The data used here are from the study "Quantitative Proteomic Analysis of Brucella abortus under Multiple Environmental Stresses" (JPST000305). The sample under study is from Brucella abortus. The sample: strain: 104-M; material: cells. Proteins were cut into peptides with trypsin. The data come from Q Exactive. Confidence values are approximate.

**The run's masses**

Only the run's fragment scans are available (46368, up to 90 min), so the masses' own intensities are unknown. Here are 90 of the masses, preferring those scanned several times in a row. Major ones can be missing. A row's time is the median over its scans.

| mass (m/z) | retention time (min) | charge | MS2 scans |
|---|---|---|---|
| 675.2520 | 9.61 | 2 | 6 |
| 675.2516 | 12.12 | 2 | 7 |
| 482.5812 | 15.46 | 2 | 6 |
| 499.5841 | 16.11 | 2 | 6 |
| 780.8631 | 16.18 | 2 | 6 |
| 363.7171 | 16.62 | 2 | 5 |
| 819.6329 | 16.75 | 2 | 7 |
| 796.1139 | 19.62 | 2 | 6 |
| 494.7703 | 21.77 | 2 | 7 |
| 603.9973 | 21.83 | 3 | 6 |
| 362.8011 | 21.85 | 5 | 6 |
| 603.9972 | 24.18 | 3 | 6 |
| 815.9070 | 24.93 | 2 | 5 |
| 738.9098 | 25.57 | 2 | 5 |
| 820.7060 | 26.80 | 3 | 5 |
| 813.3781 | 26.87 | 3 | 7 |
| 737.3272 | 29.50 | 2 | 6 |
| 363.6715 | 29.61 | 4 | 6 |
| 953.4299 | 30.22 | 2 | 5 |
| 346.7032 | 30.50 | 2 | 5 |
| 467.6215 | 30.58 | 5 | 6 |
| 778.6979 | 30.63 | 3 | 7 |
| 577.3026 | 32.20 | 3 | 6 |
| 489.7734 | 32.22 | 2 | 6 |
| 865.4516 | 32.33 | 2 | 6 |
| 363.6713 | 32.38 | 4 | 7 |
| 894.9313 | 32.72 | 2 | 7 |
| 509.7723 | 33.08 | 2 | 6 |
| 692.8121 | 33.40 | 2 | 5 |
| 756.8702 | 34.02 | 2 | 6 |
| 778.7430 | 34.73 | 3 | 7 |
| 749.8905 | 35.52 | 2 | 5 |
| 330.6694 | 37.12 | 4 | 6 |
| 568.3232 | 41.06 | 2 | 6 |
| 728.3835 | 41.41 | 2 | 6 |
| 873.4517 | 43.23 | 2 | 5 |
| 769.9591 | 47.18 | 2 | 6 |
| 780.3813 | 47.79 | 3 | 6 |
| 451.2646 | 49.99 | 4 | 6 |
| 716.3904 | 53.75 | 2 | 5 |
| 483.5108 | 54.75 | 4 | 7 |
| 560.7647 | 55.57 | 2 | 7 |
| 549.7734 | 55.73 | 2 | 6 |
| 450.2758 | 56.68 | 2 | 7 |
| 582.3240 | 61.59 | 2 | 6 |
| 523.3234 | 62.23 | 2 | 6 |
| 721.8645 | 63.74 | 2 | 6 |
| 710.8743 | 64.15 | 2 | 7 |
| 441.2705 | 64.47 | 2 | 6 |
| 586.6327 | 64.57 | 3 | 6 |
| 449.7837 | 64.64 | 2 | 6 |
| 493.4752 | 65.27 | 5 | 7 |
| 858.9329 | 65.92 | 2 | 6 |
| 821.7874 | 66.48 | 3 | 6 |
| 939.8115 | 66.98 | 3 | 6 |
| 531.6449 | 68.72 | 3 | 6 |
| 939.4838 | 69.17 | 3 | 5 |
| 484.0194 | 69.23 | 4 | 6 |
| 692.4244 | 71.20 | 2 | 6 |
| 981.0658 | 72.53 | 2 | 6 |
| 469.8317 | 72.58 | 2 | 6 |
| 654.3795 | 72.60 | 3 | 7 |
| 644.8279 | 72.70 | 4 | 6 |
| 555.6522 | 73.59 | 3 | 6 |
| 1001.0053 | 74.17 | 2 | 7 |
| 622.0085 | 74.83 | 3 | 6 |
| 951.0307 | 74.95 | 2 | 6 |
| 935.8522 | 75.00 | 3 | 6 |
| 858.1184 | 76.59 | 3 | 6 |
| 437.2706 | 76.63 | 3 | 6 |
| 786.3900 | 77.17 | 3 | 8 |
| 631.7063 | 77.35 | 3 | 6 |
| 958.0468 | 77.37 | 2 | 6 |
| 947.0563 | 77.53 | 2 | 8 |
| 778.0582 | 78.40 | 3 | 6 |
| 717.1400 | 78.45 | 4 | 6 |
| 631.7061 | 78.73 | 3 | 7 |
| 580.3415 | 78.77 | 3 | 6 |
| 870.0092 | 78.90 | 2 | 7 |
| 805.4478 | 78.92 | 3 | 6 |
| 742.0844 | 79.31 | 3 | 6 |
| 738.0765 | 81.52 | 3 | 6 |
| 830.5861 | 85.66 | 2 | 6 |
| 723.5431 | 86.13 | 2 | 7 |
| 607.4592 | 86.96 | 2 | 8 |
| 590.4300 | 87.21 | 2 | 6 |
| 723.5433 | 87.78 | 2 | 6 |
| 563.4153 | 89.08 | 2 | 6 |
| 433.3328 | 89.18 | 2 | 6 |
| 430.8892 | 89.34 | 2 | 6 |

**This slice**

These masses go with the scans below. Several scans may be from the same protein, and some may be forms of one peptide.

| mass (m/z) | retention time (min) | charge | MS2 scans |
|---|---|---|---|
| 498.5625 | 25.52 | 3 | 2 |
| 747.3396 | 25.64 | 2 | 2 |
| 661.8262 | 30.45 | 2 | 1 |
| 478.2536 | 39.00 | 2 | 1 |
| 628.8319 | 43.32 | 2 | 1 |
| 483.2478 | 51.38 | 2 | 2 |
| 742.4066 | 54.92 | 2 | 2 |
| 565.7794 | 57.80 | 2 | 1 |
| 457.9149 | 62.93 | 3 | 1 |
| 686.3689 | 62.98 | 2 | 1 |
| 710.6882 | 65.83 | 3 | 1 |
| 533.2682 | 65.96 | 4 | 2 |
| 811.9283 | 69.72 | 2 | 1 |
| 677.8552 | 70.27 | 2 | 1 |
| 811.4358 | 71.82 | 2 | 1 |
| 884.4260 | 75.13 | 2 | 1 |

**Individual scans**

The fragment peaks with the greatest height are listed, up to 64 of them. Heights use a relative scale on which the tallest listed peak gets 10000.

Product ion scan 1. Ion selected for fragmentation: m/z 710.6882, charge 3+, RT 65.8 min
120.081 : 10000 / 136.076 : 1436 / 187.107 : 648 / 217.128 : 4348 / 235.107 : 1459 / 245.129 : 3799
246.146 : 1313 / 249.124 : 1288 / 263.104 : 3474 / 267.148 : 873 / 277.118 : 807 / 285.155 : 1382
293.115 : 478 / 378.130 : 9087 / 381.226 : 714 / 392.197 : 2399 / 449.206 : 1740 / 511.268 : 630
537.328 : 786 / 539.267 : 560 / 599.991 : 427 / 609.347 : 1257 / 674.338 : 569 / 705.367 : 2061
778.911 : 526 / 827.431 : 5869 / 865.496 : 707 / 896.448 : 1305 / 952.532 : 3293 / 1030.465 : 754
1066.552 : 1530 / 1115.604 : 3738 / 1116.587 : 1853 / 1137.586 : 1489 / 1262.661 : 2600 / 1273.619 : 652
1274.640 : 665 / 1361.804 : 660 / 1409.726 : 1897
Matches:
  FDDVPFFFYSSQLRPHK 99%
From: Glycosyl transferase, group 1 family protein (BruAb1_0988, Q57DE5)
Peak annotations: y3 381.226, y4 537.328, y7 865.496, y8 952.532, y9 1115.604, y10 1262.661, y11 1409.726, y11++ 705.367, y12++ 778.911, y13++ 827.431, b2 263.104, b3 378.130, y2-NH3 267.148, a2 235.107, int PF 245.129, int PFF 392.197, int PFFF 539.267, immonium F 120.081, immonium Y 136.076

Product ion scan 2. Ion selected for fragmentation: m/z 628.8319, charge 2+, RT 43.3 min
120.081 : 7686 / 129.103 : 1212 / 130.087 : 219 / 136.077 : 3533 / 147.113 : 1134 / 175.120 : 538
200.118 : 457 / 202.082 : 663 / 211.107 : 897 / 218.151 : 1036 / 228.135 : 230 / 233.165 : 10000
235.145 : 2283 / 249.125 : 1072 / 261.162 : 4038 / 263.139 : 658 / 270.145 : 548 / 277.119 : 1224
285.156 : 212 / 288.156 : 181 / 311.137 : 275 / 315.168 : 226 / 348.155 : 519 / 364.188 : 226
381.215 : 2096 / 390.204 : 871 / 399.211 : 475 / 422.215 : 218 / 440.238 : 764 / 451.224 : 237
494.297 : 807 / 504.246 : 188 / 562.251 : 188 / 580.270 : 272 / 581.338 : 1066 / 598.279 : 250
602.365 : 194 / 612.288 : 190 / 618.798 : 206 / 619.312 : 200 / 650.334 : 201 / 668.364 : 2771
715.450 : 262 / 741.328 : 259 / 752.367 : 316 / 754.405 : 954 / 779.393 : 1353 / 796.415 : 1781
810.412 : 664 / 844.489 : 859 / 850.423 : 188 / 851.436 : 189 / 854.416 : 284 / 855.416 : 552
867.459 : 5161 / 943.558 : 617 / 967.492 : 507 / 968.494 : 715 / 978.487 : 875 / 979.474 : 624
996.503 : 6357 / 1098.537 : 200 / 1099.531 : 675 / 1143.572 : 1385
Matches:
  LFEAQSSLYAK 99%
From: Glycosyl transferase, group 1 family protein (BruAb1_0988, Q57DE5)
Peak annotations: y1 147.113, y2 218.151, y3 381.215, y4 494.297, y5 581.338, y6 668.364, y7 796.415, y8 867.459, y9 996.503, y10 1143.572, b2 261.162, b3 390.204, y1-H2O 129.103, y1-NH3 130.087, y3-NH3 364.188, y7-NH3 779.393, y8-NH3 850.423, y9-H2O 978.487, y9-NH3 979.474, a2 233.165, int FE-CO 249.125, int SSL-H2O 270.145, int FE 277.119, int SSL 288.156, int FEA 348.155, immonium F 120.081, immonium Y 136.077
Looks chimeric with: SNIVEIADLKR [z=2] - y1 175.120, b2 202.082, b3 315.168, y5 602.365, y6 715.450, y7 844.489, y8 943.558

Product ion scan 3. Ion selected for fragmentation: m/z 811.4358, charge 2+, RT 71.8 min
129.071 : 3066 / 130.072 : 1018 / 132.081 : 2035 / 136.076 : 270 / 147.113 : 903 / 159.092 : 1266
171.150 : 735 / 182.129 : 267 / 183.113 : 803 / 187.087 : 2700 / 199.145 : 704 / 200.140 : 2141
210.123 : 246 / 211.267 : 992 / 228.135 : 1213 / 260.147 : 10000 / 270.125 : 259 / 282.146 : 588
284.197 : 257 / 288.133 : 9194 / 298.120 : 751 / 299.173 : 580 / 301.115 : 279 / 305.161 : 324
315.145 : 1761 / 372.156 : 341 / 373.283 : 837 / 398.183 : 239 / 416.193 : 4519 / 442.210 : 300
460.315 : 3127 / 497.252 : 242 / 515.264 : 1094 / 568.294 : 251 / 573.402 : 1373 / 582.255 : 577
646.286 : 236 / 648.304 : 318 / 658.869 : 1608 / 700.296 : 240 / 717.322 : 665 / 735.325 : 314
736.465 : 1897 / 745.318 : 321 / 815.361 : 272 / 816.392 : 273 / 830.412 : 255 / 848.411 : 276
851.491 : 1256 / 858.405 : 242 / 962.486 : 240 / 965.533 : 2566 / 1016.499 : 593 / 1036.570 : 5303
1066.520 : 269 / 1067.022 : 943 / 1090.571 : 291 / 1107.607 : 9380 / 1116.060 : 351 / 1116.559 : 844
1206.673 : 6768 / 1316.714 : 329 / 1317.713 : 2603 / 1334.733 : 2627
Matches:
  TWQVAANDYLSLLK 99%
From: Glycosyl transferase, group 1 family protein (BruAb1_0988, Q57DE5)
Peak annotations: y1 147.113, y3 373.283, y4 460.315, y5 573.402, y6 736.465, y7 851.491, y8 965.533, y9 1036.570, y10 1107.607, y11 1206.673, y12 1334.733, b2 288.133, b3 416.193, b4 515.264, y10-NH3 1090.571, y12-H2O 1316.714, y12-NH3 1317.713, y12-H2O++ 658.869, b2-H2O 270.125, b3-H2O 398.183, b4-H2O 497.252, b5-H2O 568.294, int QV-CO 200.140, int QV 228.135, int QVA 299.173, int AND 301.115, int WQ 315.145, immonium Y 136.076, immonium W 159.092

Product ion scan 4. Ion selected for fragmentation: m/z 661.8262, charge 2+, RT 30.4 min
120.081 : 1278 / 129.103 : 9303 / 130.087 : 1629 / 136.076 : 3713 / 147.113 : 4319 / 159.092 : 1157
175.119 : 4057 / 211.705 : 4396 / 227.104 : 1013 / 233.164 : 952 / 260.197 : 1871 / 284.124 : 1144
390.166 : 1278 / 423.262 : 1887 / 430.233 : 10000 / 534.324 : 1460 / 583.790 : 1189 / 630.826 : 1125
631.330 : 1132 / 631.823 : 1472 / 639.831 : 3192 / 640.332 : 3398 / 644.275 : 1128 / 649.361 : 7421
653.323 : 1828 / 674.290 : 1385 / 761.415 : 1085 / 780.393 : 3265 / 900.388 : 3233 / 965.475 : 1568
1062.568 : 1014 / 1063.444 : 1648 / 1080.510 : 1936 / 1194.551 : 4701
Matches:
  KNDGQMPEYLK 99%
From: Glycosyl transferase, group 1 family protein (BruAb1_0988, Q57DE5)
Peak annotations: y1 147.113, y2 260.197, y3 423.262, y5 649.361, y6 780.393, y8 965.475, y9 1080.510, y10 1194.551, b6 674.290, b8 900.388, b9 1063.444, y1-H2O 129.103, y1-NH3 130.087, precursor-NH3++ 653.323, int PE 227.104, int PEY 390.166, immonium Y 136.076

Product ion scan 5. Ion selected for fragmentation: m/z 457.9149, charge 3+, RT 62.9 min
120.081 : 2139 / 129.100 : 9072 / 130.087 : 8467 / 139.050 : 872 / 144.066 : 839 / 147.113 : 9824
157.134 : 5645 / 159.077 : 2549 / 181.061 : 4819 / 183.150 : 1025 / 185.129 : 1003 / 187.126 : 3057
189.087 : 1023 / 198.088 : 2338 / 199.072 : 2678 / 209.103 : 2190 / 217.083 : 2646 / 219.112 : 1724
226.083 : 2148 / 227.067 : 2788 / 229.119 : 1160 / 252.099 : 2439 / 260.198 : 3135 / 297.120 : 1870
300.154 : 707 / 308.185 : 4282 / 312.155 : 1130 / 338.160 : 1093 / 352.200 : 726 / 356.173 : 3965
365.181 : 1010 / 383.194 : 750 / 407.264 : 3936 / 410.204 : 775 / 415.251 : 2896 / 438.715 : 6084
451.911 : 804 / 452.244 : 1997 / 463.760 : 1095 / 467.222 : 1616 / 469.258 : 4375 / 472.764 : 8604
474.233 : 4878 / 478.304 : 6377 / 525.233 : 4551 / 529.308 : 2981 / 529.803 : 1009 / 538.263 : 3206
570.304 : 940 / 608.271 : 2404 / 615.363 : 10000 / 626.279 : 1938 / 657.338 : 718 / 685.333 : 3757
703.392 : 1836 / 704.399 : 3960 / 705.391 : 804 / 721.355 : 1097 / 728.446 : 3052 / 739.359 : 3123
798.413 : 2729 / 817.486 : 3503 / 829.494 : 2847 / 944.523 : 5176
Matches:
  QDALDTLHAFIK 99%
From: Glycosyl transferase, group 1 family protein (BruAb1_0988, Q57DE5)
Peak annotations: y1 147.113, y2 260.198, y3 407.264, y4 478.304, y5 615.363, y5++ 308.185, y6 728.446, y7 829.494, y7++ 415.251, y8 944.523, y8++ 472.764, y9++ 529.308, y1-NH3 130.087, y8-H2O++ 463.760, b2-H2O 226.083, b2-NH3 227.067, b3-H2O 297.120, b4-H2O 410.204, b5-H2O 525.233, b6-H2O 626.279, b7-H2O 739.359, b8-H2O++ 438.715, b9-H2O++ 474.233, precursor-H2O+++ 451.911, precursor-NH3+++ 452.244, int AL-CO 157.134, int AL 185.129, int DT-CO 189.087, int DT-H2O 199.072, int HA 209.103, int DT 217.083, int AF 219.112, int LD 229.119, int DAL 300.154, int TLH 352.200, int HAF 356.173, int LHAF 469.258, immonium F 120.081

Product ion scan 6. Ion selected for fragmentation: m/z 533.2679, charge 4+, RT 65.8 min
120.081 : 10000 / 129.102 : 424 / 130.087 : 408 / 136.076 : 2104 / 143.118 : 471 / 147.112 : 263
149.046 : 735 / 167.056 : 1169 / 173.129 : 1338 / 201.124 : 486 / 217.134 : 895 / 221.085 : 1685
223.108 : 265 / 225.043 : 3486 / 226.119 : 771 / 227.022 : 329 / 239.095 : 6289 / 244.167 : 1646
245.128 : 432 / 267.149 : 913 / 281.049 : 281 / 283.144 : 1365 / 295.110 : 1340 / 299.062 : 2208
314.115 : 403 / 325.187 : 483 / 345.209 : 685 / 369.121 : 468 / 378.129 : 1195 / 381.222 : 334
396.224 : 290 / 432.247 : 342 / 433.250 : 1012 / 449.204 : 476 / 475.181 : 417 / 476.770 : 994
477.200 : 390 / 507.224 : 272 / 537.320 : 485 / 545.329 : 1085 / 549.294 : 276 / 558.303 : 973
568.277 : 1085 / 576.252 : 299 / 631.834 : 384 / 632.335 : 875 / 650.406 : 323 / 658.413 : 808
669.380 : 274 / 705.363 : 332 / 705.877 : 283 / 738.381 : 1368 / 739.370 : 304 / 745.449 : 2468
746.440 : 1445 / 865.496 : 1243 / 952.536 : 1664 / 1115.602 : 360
The same neutral mass as scan 1, in a different charge state and at about the same time. Recurring here: scan 1's b3, y3, y4, y7, y8, y9 and y11++.
Matches:
  FDDVPFFFYSSQLRPHK 99%
From: Glycosyl transferase, group 1 family protein (BruAb1_0988, Q57DE5)
Peak annotations: y1 147.112, y3 381.222, y4 537.320, y5 650.406, y7 865.496, y7++ 433.250, y8 952.536, y8++ 476.770, y9 1115.602, y9++ 558.303, y10++ 631.834, y11++ 705.363, b3 378.129, b4 477.200, y1-H2O 129.102, y1-NH3 130.087, y2-NH3 267.149, y9-H2O++ 549.294, a4 449.204, immonium F 120.081, immonium Y 136.076

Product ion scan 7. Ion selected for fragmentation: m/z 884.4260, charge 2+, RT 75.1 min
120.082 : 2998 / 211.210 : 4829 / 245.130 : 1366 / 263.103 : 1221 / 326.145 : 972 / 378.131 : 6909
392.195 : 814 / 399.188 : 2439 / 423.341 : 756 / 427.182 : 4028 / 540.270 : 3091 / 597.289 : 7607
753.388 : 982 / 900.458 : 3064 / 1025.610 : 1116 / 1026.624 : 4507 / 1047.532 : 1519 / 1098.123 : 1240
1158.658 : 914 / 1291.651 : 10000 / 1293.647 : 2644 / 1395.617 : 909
Compared with scan 1, the neutral mass is about 362.21 Da lighter. Recurring here: scan 1's b2 and b3. Shifted by that mass: scan 1's y9 to 753.388 (y6 here), y10 to 900.458 (y7 here), y11 to 1047.532 (y8 here).
Matches:
  FDDVPFFFYSSQLR 90%
From: Glycosyl transferase, group 1 family protein (BruAb1_0988, Q57DE5)
Peak annotations: y6 753.388, y7 900.458, y8 1047.532, y10 1291.651, b2 263.103, b3 378.131, int PF 245.130, int PFF 392.195, int DDVP 427.182, immonium F 120.082

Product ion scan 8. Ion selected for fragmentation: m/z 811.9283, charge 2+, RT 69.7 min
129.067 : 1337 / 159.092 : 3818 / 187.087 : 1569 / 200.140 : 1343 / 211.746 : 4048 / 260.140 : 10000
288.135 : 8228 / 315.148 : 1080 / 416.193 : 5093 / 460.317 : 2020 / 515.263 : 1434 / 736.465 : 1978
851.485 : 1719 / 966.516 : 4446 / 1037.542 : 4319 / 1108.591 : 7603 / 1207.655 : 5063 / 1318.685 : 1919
Against scan 3, the neutral mass is about 0.99 Da heavier. Shared peaks include scan 3's b2, b3, b4, y4, y6 and y7. Moved by the same mass: scan 3's y8 to 966.516, y9 to 1037.542, y10 to 1108.591, y11 to 1207.655.
Matches:
  TWQVAAN(+0.98)DYLSLLK 99%
From: Glycosyl transferase, group 1 family protein (BruAb1_0988, Q57DE5)
Peak annotations: y4 460.317, y6 736.465, y7 851.485, y8 966.516, y9 1037.542, y10 1108.591, y11 1207.655, b2 288.135, b3 416.193, b4 515.263, y12-NH3 1318.685, a2 260.140, int WQ 315.148, immonium W 159.092

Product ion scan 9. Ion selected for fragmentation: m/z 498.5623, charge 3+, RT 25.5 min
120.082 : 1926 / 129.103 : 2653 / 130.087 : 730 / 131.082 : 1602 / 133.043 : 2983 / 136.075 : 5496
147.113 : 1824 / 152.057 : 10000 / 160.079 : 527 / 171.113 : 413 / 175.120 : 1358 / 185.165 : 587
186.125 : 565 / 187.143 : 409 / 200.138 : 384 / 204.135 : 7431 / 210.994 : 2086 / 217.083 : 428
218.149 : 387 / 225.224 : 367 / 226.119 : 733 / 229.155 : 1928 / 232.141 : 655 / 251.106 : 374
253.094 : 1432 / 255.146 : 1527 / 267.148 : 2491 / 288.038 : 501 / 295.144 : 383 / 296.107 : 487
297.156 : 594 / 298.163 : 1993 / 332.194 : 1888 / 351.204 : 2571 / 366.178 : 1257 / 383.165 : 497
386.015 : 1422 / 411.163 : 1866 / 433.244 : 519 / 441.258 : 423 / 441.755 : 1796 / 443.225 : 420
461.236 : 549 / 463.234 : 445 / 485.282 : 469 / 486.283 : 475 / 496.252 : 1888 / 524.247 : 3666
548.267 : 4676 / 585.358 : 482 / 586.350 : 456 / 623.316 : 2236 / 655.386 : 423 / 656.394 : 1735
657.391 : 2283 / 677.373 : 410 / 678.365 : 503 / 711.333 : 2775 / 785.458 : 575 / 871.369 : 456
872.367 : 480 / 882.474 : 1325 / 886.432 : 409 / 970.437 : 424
Matches:
  SADHLVC(+57.02)YSENAK 99%
From: Glycosyl transferase, group 1 family protein (BruAb1_0988, Q57DE5)
Peak annotations: y1 147.113, y2 218.149, y3 332.194, y4 461.236, y5 548.267, y6 711.333, y7 871.369, y8 970.437, b4 411.163, b5 524.247, b6 623.316, y1-H2O 129.103, y1-NH3 130.087, y2-H2O 200.138, y4-H2O 443.225, a2 131.082, a4 383.165, a5 496.252, int DHL 366.178, immonium C(cam) 133.043, immonium Y 136.075, y7 isotope 872.367

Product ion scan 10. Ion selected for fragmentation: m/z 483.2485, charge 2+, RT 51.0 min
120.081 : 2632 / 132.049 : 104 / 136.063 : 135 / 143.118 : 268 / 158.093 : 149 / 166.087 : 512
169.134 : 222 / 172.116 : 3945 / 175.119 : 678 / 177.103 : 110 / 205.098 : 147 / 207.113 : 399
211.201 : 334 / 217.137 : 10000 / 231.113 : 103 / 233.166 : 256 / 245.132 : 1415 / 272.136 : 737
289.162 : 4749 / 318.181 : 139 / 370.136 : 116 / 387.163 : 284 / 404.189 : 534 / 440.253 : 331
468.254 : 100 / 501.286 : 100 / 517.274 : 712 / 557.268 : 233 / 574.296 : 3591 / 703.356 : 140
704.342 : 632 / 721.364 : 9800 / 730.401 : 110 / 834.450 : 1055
Matches:
  MIFGLDNR 99%
From: Glycosyl transferase, group 1 family protein (BruAb1_0988, Q57DE5)
Peak annotations: y1 175.119, y2 289.162, y3 404.189, y4 517.274, y5 574.296, y6 721.364, y7 834.450, b2 245.132, y1-NH3 158.093, y2-NH3 272.136, y3-NH3 387.163, y5-NH3 557.268, y6-H2O 703.356, y6-NH3 704.342, a2 217.137, int FG-CO 177.103, int FG 205.098, int IFG 318.181, immonium F 120.081

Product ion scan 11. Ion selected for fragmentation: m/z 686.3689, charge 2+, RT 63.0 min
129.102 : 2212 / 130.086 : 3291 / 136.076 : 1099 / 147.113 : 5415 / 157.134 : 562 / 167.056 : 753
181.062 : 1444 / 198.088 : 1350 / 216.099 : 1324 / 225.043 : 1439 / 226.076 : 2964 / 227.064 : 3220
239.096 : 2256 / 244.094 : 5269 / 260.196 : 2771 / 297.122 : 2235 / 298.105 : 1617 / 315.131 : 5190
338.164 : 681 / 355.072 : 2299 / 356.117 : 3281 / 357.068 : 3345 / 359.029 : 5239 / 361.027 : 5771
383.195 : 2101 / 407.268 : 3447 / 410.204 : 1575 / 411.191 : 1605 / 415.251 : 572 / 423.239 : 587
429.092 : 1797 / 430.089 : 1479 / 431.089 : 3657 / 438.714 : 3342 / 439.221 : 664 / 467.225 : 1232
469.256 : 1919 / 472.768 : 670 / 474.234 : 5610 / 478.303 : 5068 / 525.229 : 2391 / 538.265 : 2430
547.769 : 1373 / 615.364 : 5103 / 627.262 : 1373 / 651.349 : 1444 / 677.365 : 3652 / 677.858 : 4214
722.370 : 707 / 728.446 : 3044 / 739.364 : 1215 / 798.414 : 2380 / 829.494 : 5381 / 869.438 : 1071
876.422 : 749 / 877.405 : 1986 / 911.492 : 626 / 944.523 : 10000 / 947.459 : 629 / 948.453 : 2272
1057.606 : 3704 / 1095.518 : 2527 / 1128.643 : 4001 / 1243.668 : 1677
The same neutral mass as scan 5, at another charge and at about the same time. The peaks in common include scan 5's y3, y4, y5, y6, y7, y7++, y8 and y8++.
Matches:
  QDALDTLHAFIK 99%
From: Glycosyl transferase, group 1 family protein (BruAb1_0988, Q57DE5)
Peak annotations: y1 147.113, y2 260.196, y3 407.268, y4 478.303, y5 615.364, y6 728.446, y7 829.494, y7++ 415.251, y8 944.523, y8++ 472.768, y9 1057.606, y10 1128.643, y11 1243.668, b2 244.094, b3 315.131, y1-H2O 129.102, y1-NH3 130.086, b2-NH3 227.064, b3-H2O 297.122, b3-NH3 298.105, b4-H2O 410.204, b4-NH3 411.191, b5-H2O 525.229, b6-NH3 627.262, b7-H2O 739.364, b8-H2O 876.422, b8-NH3 877.405, b8-H2O++ 438.714, b9-H2O 947.459, b9-NH3 948.453, b9-H2O++ 474.234, b10-NH3 1095.518, b10-H2O++ 547.769, a2 216.099, precursor-H2O++ 677.365, precursor-NH3++ 677.858, int TLHA 423.239, int DTLH 467.225, int LHAF 469.256

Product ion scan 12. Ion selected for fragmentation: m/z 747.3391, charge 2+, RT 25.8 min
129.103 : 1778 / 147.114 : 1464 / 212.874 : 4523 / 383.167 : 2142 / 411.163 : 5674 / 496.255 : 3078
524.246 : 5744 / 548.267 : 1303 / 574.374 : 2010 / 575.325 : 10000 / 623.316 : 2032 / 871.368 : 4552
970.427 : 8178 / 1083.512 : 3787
Same neutral mass as scan 9, in a different charge state and at about the same time. Recurring here: that scan's b4, b5, b6, y1, y5, y7 and y8.
Matches:
  SADHLVC(+57.02)YSENAK 90%
From: Glycosyl transferase, group 1 family protein (BruAb1_0988, Q57DE5)
Peak annotations: y1 147.114, y5 548.267, y7 871.368, y8 970.427, y9 1083.512, b4 411.163, b5 524.246, b6 623.316, y1-H2O 129.103, b7-H2O++ 383.167, a5 496.255

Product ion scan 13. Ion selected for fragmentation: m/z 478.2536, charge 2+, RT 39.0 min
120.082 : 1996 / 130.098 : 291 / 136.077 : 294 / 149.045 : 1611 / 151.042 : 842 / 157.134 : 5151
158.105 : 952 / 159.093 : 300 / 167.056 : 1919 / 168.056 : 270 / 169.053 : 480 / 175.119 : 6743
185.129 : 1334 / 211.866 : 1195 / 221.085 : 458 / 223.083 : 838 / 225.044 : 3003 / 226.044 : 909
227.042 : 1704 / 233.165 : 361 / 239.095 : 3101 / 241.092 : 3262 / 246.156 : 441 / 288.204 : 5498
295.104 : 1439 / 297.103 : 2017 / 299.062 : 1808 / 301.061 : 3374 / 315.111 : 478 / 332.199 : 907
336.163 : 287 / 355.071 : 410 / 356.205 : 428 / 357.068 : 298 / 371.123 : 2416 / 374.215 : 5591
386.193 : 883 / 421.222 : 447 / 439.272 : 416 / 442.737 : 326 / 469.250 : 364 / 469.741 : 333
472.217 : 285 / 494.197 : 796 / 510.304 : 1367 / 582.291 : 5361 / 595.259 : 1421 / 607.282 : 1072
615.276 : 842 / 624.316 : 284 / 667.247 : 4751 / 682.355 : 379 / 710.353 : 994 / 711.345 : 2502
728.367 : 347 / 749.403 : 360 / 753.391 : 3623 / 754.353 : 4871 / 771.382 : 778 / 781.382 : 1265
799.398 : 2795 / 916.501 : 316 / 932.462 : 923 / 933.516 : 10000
Matches: no reliable match

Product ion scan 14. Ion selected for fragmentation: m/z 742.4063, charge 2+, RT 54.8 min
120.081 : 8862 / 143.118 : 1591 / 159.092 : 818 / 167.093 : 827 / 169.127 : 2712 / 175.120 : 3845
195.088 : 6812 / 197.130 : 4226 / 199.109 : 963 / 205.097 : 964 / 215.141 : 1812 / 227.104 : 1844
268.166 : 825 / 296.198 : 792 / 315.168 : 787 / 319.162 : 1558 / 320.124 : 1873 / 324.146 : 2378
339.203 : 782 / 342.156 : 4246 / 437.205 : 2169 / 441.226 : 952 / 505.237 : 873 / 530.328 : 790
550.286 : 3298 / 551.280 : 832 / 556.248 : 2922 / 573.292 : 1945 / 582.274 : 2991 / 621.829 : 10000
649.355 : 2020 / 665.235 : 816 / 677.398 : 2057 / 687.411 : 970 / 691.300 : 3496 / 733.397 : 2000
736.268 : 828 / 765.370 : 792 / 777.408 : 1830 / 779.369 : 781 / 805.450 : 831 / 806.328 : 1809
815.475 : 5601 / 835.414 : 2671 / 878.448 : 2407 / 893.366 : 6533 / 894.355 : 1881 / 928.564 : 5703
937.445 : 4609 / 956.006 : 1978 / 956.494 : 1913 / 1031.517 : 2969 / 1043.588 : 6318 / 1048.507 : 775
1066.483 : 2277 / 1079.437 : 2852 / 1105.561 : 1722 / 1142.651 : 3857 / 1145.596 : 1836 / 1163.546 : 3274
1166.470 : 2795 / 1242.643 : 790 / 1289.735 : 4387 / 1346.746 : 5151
Matches:
  HGFVDLGASGAAILR 99%
From: Glycosyl transferase, group 1 family protein (BruAb1_0988, Q57DE5)
Peak annotations: y1 175.120, y7 687.411, y9 815.475, y10 928.564, y11 1043.588, y12 1142.651, y13 1289.735, y14 1346.746, b2 195.088, b3 342.156, b4 441.226, b5 556.248, b3-H2O 324.146, a2 167.093, precursor-H2O++ 733.397, immonium F 120.081
Looks chimeric with: FGDPEC(+57.02)QVLMMR [z=2] - b2 205.097, b3 320.124, y4 550.286, y5 649.355, y6 777.408, y7 937.445, y8 1066.483, y9 1163.546

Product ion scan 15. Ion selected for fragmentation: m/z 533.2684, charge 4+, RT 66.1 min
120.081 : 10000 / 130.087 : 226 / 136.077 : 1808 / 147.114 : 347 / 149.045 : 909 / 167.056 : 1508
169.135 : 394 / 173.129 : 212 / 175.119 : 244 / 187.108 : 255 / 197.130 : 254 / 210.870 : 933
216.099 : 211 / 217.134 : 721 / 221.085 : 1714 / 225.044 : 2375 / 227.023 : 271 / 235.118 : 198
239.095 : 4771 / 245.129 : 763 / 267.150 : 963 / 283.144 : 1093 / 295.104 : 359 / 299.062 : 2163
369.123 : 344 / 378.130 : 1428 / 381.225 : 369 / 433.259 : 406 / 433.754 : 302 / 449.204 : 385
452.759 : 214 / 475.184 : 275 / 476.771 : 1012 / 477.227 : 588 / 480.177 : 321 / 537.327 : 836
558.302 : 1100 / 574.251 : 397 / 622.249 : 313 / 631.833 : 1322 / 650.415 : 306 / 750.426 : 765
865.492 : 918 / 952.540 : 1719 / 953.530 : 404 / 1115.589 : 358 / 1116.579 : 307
The same neutral mass as scan 1, at another charge and at about the same time. Shared peaks include scan 1's b3, y3, y4, y7, y8 and y9.
Matches:
  FDDVPFFFYSSQLRPHK 99%
From: Glycosyl transferase, group 1 family protein (BruAb1_0988, Q57DE5)
Peak annotations: y1 147.114, y3 381.225, y4 537.327, y5 650.415, y7 865.492, y7++ 433.259, y8 952.540, y8++ 476.771, y9 1115.589, y9++ 558.302, y10++ 631.833, b3 378.130, b5 574.251, y1-NH3 130.087, y2-NH3 267.150, int VP-CO 169.135, int VP 197.130, int SQ 216.099, int PF-CO 217.134, int PH 235.118, int PF 245.129, immonium F 120.081, immonium Y 136.077

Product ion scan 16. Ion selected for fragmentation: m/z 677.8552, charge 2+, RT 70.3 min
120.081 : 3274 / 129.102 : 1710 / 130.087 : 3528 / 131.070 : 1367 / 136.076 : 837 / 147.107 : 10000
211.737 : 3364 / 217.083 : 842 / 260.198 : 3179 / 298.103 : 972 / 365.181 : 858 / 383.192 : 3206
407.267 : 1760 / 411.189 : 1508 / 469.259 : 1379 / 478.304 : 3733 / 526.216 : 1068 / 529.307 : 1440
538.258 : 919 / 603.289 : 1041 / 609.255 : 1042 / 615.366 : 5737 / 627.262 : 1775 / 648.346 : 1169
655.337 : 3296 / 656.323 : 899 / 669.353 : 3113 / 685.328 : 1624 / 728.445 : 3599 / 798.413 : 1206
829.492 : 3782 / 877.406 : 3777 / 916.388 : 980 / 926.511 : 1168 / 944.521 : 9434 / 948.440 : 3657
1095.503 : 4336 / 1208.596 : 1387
Compared with scan 5, this peptide measures about 17.03 Da lighter. The peaks in common include scan 5's y2, y3, y4, y5, y6, y7, y8 and y9++.
Matches:
  (-17.03)-QDALDTLHAFIK 99%
From: Glycosyl transferase, group 1 family protein (BruAb1_0988, Q57DE5)
Peak annotations: y2 260.198, y3 407.267, y4 478.304, y5 615.366, y6 728.445, y7 829.492, y8 944.521, y9++ 529.307, b3 298.103, b4 411.189, b5 526.216, b6 627.262, b8 877.406, b9 948.440, b10 1095.503, b11 1208.596, y1-H2O 129.102, y1-NH3 130.087, y8-H2O 926.511, b6-H2O 609.255, a4 383.192, int DT 217.083, int LHAF 469.259, immonium F 120.081

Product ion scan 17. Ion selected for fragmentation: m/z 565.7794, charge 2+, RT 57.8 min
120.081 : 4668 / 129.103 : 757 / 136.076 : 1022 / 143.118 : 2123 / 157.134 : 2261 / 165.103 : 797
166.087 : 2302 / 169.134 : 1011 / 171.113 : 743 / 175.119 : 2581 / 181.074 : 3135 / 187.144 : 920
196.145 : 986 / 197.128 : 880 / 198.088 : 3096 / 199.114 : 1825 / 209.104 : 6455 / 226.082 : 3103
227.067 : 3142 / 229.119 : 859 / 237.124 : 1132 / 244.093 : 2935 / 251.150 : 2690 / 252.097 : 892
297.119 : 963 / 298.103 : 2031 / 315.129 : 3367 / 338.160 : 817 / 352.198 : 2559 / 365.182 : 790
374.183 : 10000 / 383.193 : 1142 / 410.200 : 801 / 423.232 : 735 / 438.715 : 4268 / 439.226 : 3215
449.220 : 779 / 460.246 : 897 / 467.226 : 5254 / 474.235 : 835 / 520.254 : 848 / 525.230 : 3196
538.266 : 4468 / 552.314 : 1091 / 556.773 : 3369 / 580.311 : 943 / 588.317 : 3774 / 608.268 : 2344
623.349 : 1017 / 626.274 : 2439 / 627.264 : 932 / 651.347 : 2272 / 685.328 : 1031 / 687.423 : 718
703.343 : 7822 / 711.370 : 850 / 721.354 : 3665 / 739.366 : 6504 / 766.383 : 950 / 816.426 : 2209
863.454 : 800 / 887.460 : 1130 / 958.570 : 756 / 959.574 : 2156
Compared with scan 5, this peptide measures about 241.18 Da lighter. Shifted by that mass: that scan's y3 to 166.087 (y1 here), y4 to 237.124 (y2 here), y5 to 374.183 (y3 here), y7 to 588.317 (y5 here), y8 to 703.343 (y6 here).
Matches:
  QDALDTLHAF 99%
From: Glycosyl transferase, group 1 family protein (BruAb1_0988, Q57DE5)
Peak annotations: y1 166.087, y2 237.124, y3 374.183, y5 588.317, y6 703.343, y7 816.426, y8 887.460, b2 244.093, b3 315.129, y6-H2O 685.328, b2-H2O 226.082, b2-NH3 227.067, b3-H2O 297.119, b3-NH3 298.103, b4-H2O 410.200, b5-H2O 525.230, b6-H2O 626.274, b6-NH3 627.264, b7-H2O 739.366, b8-H2O++ 438.715, b9-H2O++ 474.235, precursor-H2O++ 556.773, int HA 209.104, int LD 229.119, int LH 251.150, int TLH 352.198, int TLHA 423.232, int DTLH 467.226, immonium F 120.081

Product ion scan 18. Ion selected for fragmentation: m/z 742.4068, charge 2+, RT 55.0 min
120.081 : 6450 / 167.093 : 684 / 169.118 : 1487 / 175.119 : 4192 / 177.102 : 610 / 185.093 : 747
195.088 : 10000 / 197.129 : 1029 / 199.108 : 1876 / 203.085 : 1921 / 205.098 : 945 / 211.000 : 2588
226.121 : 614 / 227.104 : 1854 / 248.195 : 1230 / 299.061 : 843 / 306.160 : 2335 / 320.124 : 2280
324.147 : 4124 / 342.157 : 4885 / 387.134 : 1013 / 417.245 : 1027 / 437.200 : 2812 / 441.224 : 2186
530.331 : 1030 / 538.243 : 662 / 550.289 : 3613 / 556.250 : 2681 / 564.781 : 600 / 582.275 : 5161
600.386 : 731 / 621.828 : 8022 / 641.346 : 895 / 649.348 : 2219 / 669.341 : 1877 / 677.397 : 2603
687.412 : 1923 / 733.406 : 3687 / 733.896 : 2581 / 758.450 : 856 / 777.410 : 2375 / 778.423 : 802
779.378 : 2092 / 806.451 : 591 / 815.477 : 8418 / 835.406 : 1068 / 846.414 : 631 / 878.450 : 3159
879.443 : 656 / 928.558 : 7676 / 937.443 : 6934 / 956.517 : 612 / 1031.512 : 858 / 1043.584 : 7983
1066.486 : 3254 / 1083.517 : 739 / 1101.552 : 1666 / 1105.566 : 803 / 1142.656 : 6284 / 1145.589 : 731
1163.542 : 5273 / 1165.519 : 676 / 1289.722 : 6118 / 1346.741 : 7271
The same precursor as scan 14 and at about the same time. The peaks in common include that scan's y1, y7, y9, y10, y11, y12, y13 and y14.
Matches:
  HGFVDLGASGAAILR 99%
From: Glycosyl transferase, group 1 family protein (BruAb1_0988, Q57DE5)
Peak annotations: y1 175.119, y6 600.386, y7 687.412, y8 758.450, y9 815.477, y10 928.558, y11 1043.584, y12 1142.656, y13 1289.722, y14 1346.741, b2 195.088, b3 342.157, b4 441.224, b5 556.250, b6 669.341, b12 1083.517, b3-H2O 324.147, b5-H2O 538.243, b8-H2O 779.378, a2 167.093, a6 641.346, precursor-H2O++ 733.406, precursor-NH3++ 733.896, immonium F 120.081
Looks chimeric with: FGDPEC(+57.02)QVLMMR [z=2] - b2 205.098, y2 306.160, b3 320.124, y3 437.200, y4 550.289, y5 649.348, y6 777.410, y7 937.443, y8 1066.486, y9 1163.542

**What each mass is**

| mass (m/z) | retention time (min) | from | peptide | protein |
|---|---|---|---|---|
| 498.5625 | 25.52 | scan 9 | SADHLVC(+57.02)YSENAK | Glycosyl transferase, group 1 family protein (Q57DE5) |
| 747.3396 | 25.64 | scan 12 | SADHLVC(+57.02)YSENAK | Glycosyl transferase, group 1 family protein (Q57DE5) |
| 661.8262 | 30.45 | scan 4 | KNDGQMPEYLK | Glycosyl transferase, group 1 family protein (Q57DE5) |
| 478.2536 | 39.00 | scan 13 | no label | - |
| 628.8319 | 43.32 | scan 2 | LFEAQSSLYAK | Glycosyl transferase, group 1 family protein (Q57DE5) |
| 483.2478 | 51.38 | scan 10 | MIFGLDNR | Glycosyl transferase, group 1 family protein (Q57DE5) |
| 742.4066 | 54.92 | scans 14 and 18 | HGFVDLGASGAAILR | Glycosyl transferase, group 1 family protein (Q57DE5) |
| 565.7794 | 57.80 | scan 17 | QDALDTLHAF | Glycosyl transferase, group 1 family protein (Q57DE5) |
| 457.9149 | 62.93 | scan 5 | QDALDTLHAFIK | Glycosyl transferase, group 1 family protein (Q57DE5) |
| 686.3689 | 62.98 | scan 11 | QDALDTLHAFIK | Glycosyl transferase, group 1 family protein (Q57DE5) |
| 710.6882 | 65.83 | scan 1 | FDDVPFFFYSSQLRPHK | Glycosyl transferase, group 1 family protein (Q57DE5) |
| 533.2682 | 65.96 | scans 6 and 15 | FDDVPFFFYSSQLRPHK | Glycosyl transferase, group 1 family protein (Q57DE5) |
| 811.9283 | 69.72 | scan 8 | TWQVAAN(+0.98)DYLSLLK | Glycosyl transferase, group 1 family protein (Q57DE5) |
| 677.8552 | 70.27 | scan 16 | (-17.03)-QDALDTLHAFIK | Glycosyl transferase, group 1 family protein (Q57DE5) |
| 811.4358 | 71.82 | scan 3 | TWQVAANDYLSLLK | Glycosyl transferase, group 1 family protein (Q57DE5) |
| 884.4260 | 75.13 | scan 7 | FDDVPFFFYSSQLR | Glycosyl transferase, group 1 family protein (Q57DE5) |

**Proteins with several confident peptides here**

- Scans 1, 2, 3, 4, 5, 6, 7, 8, 9, 10, 11, 12, 14, 15, 16, 17 and 18: 10 peptides of Glycosyl transferase, group 1 family protein (BruAb1_0988, Q57DE5). These scans cover residues 261-273, 293-330, 334-350, 477-484, 487-497 and 502-515 of its 519 residues.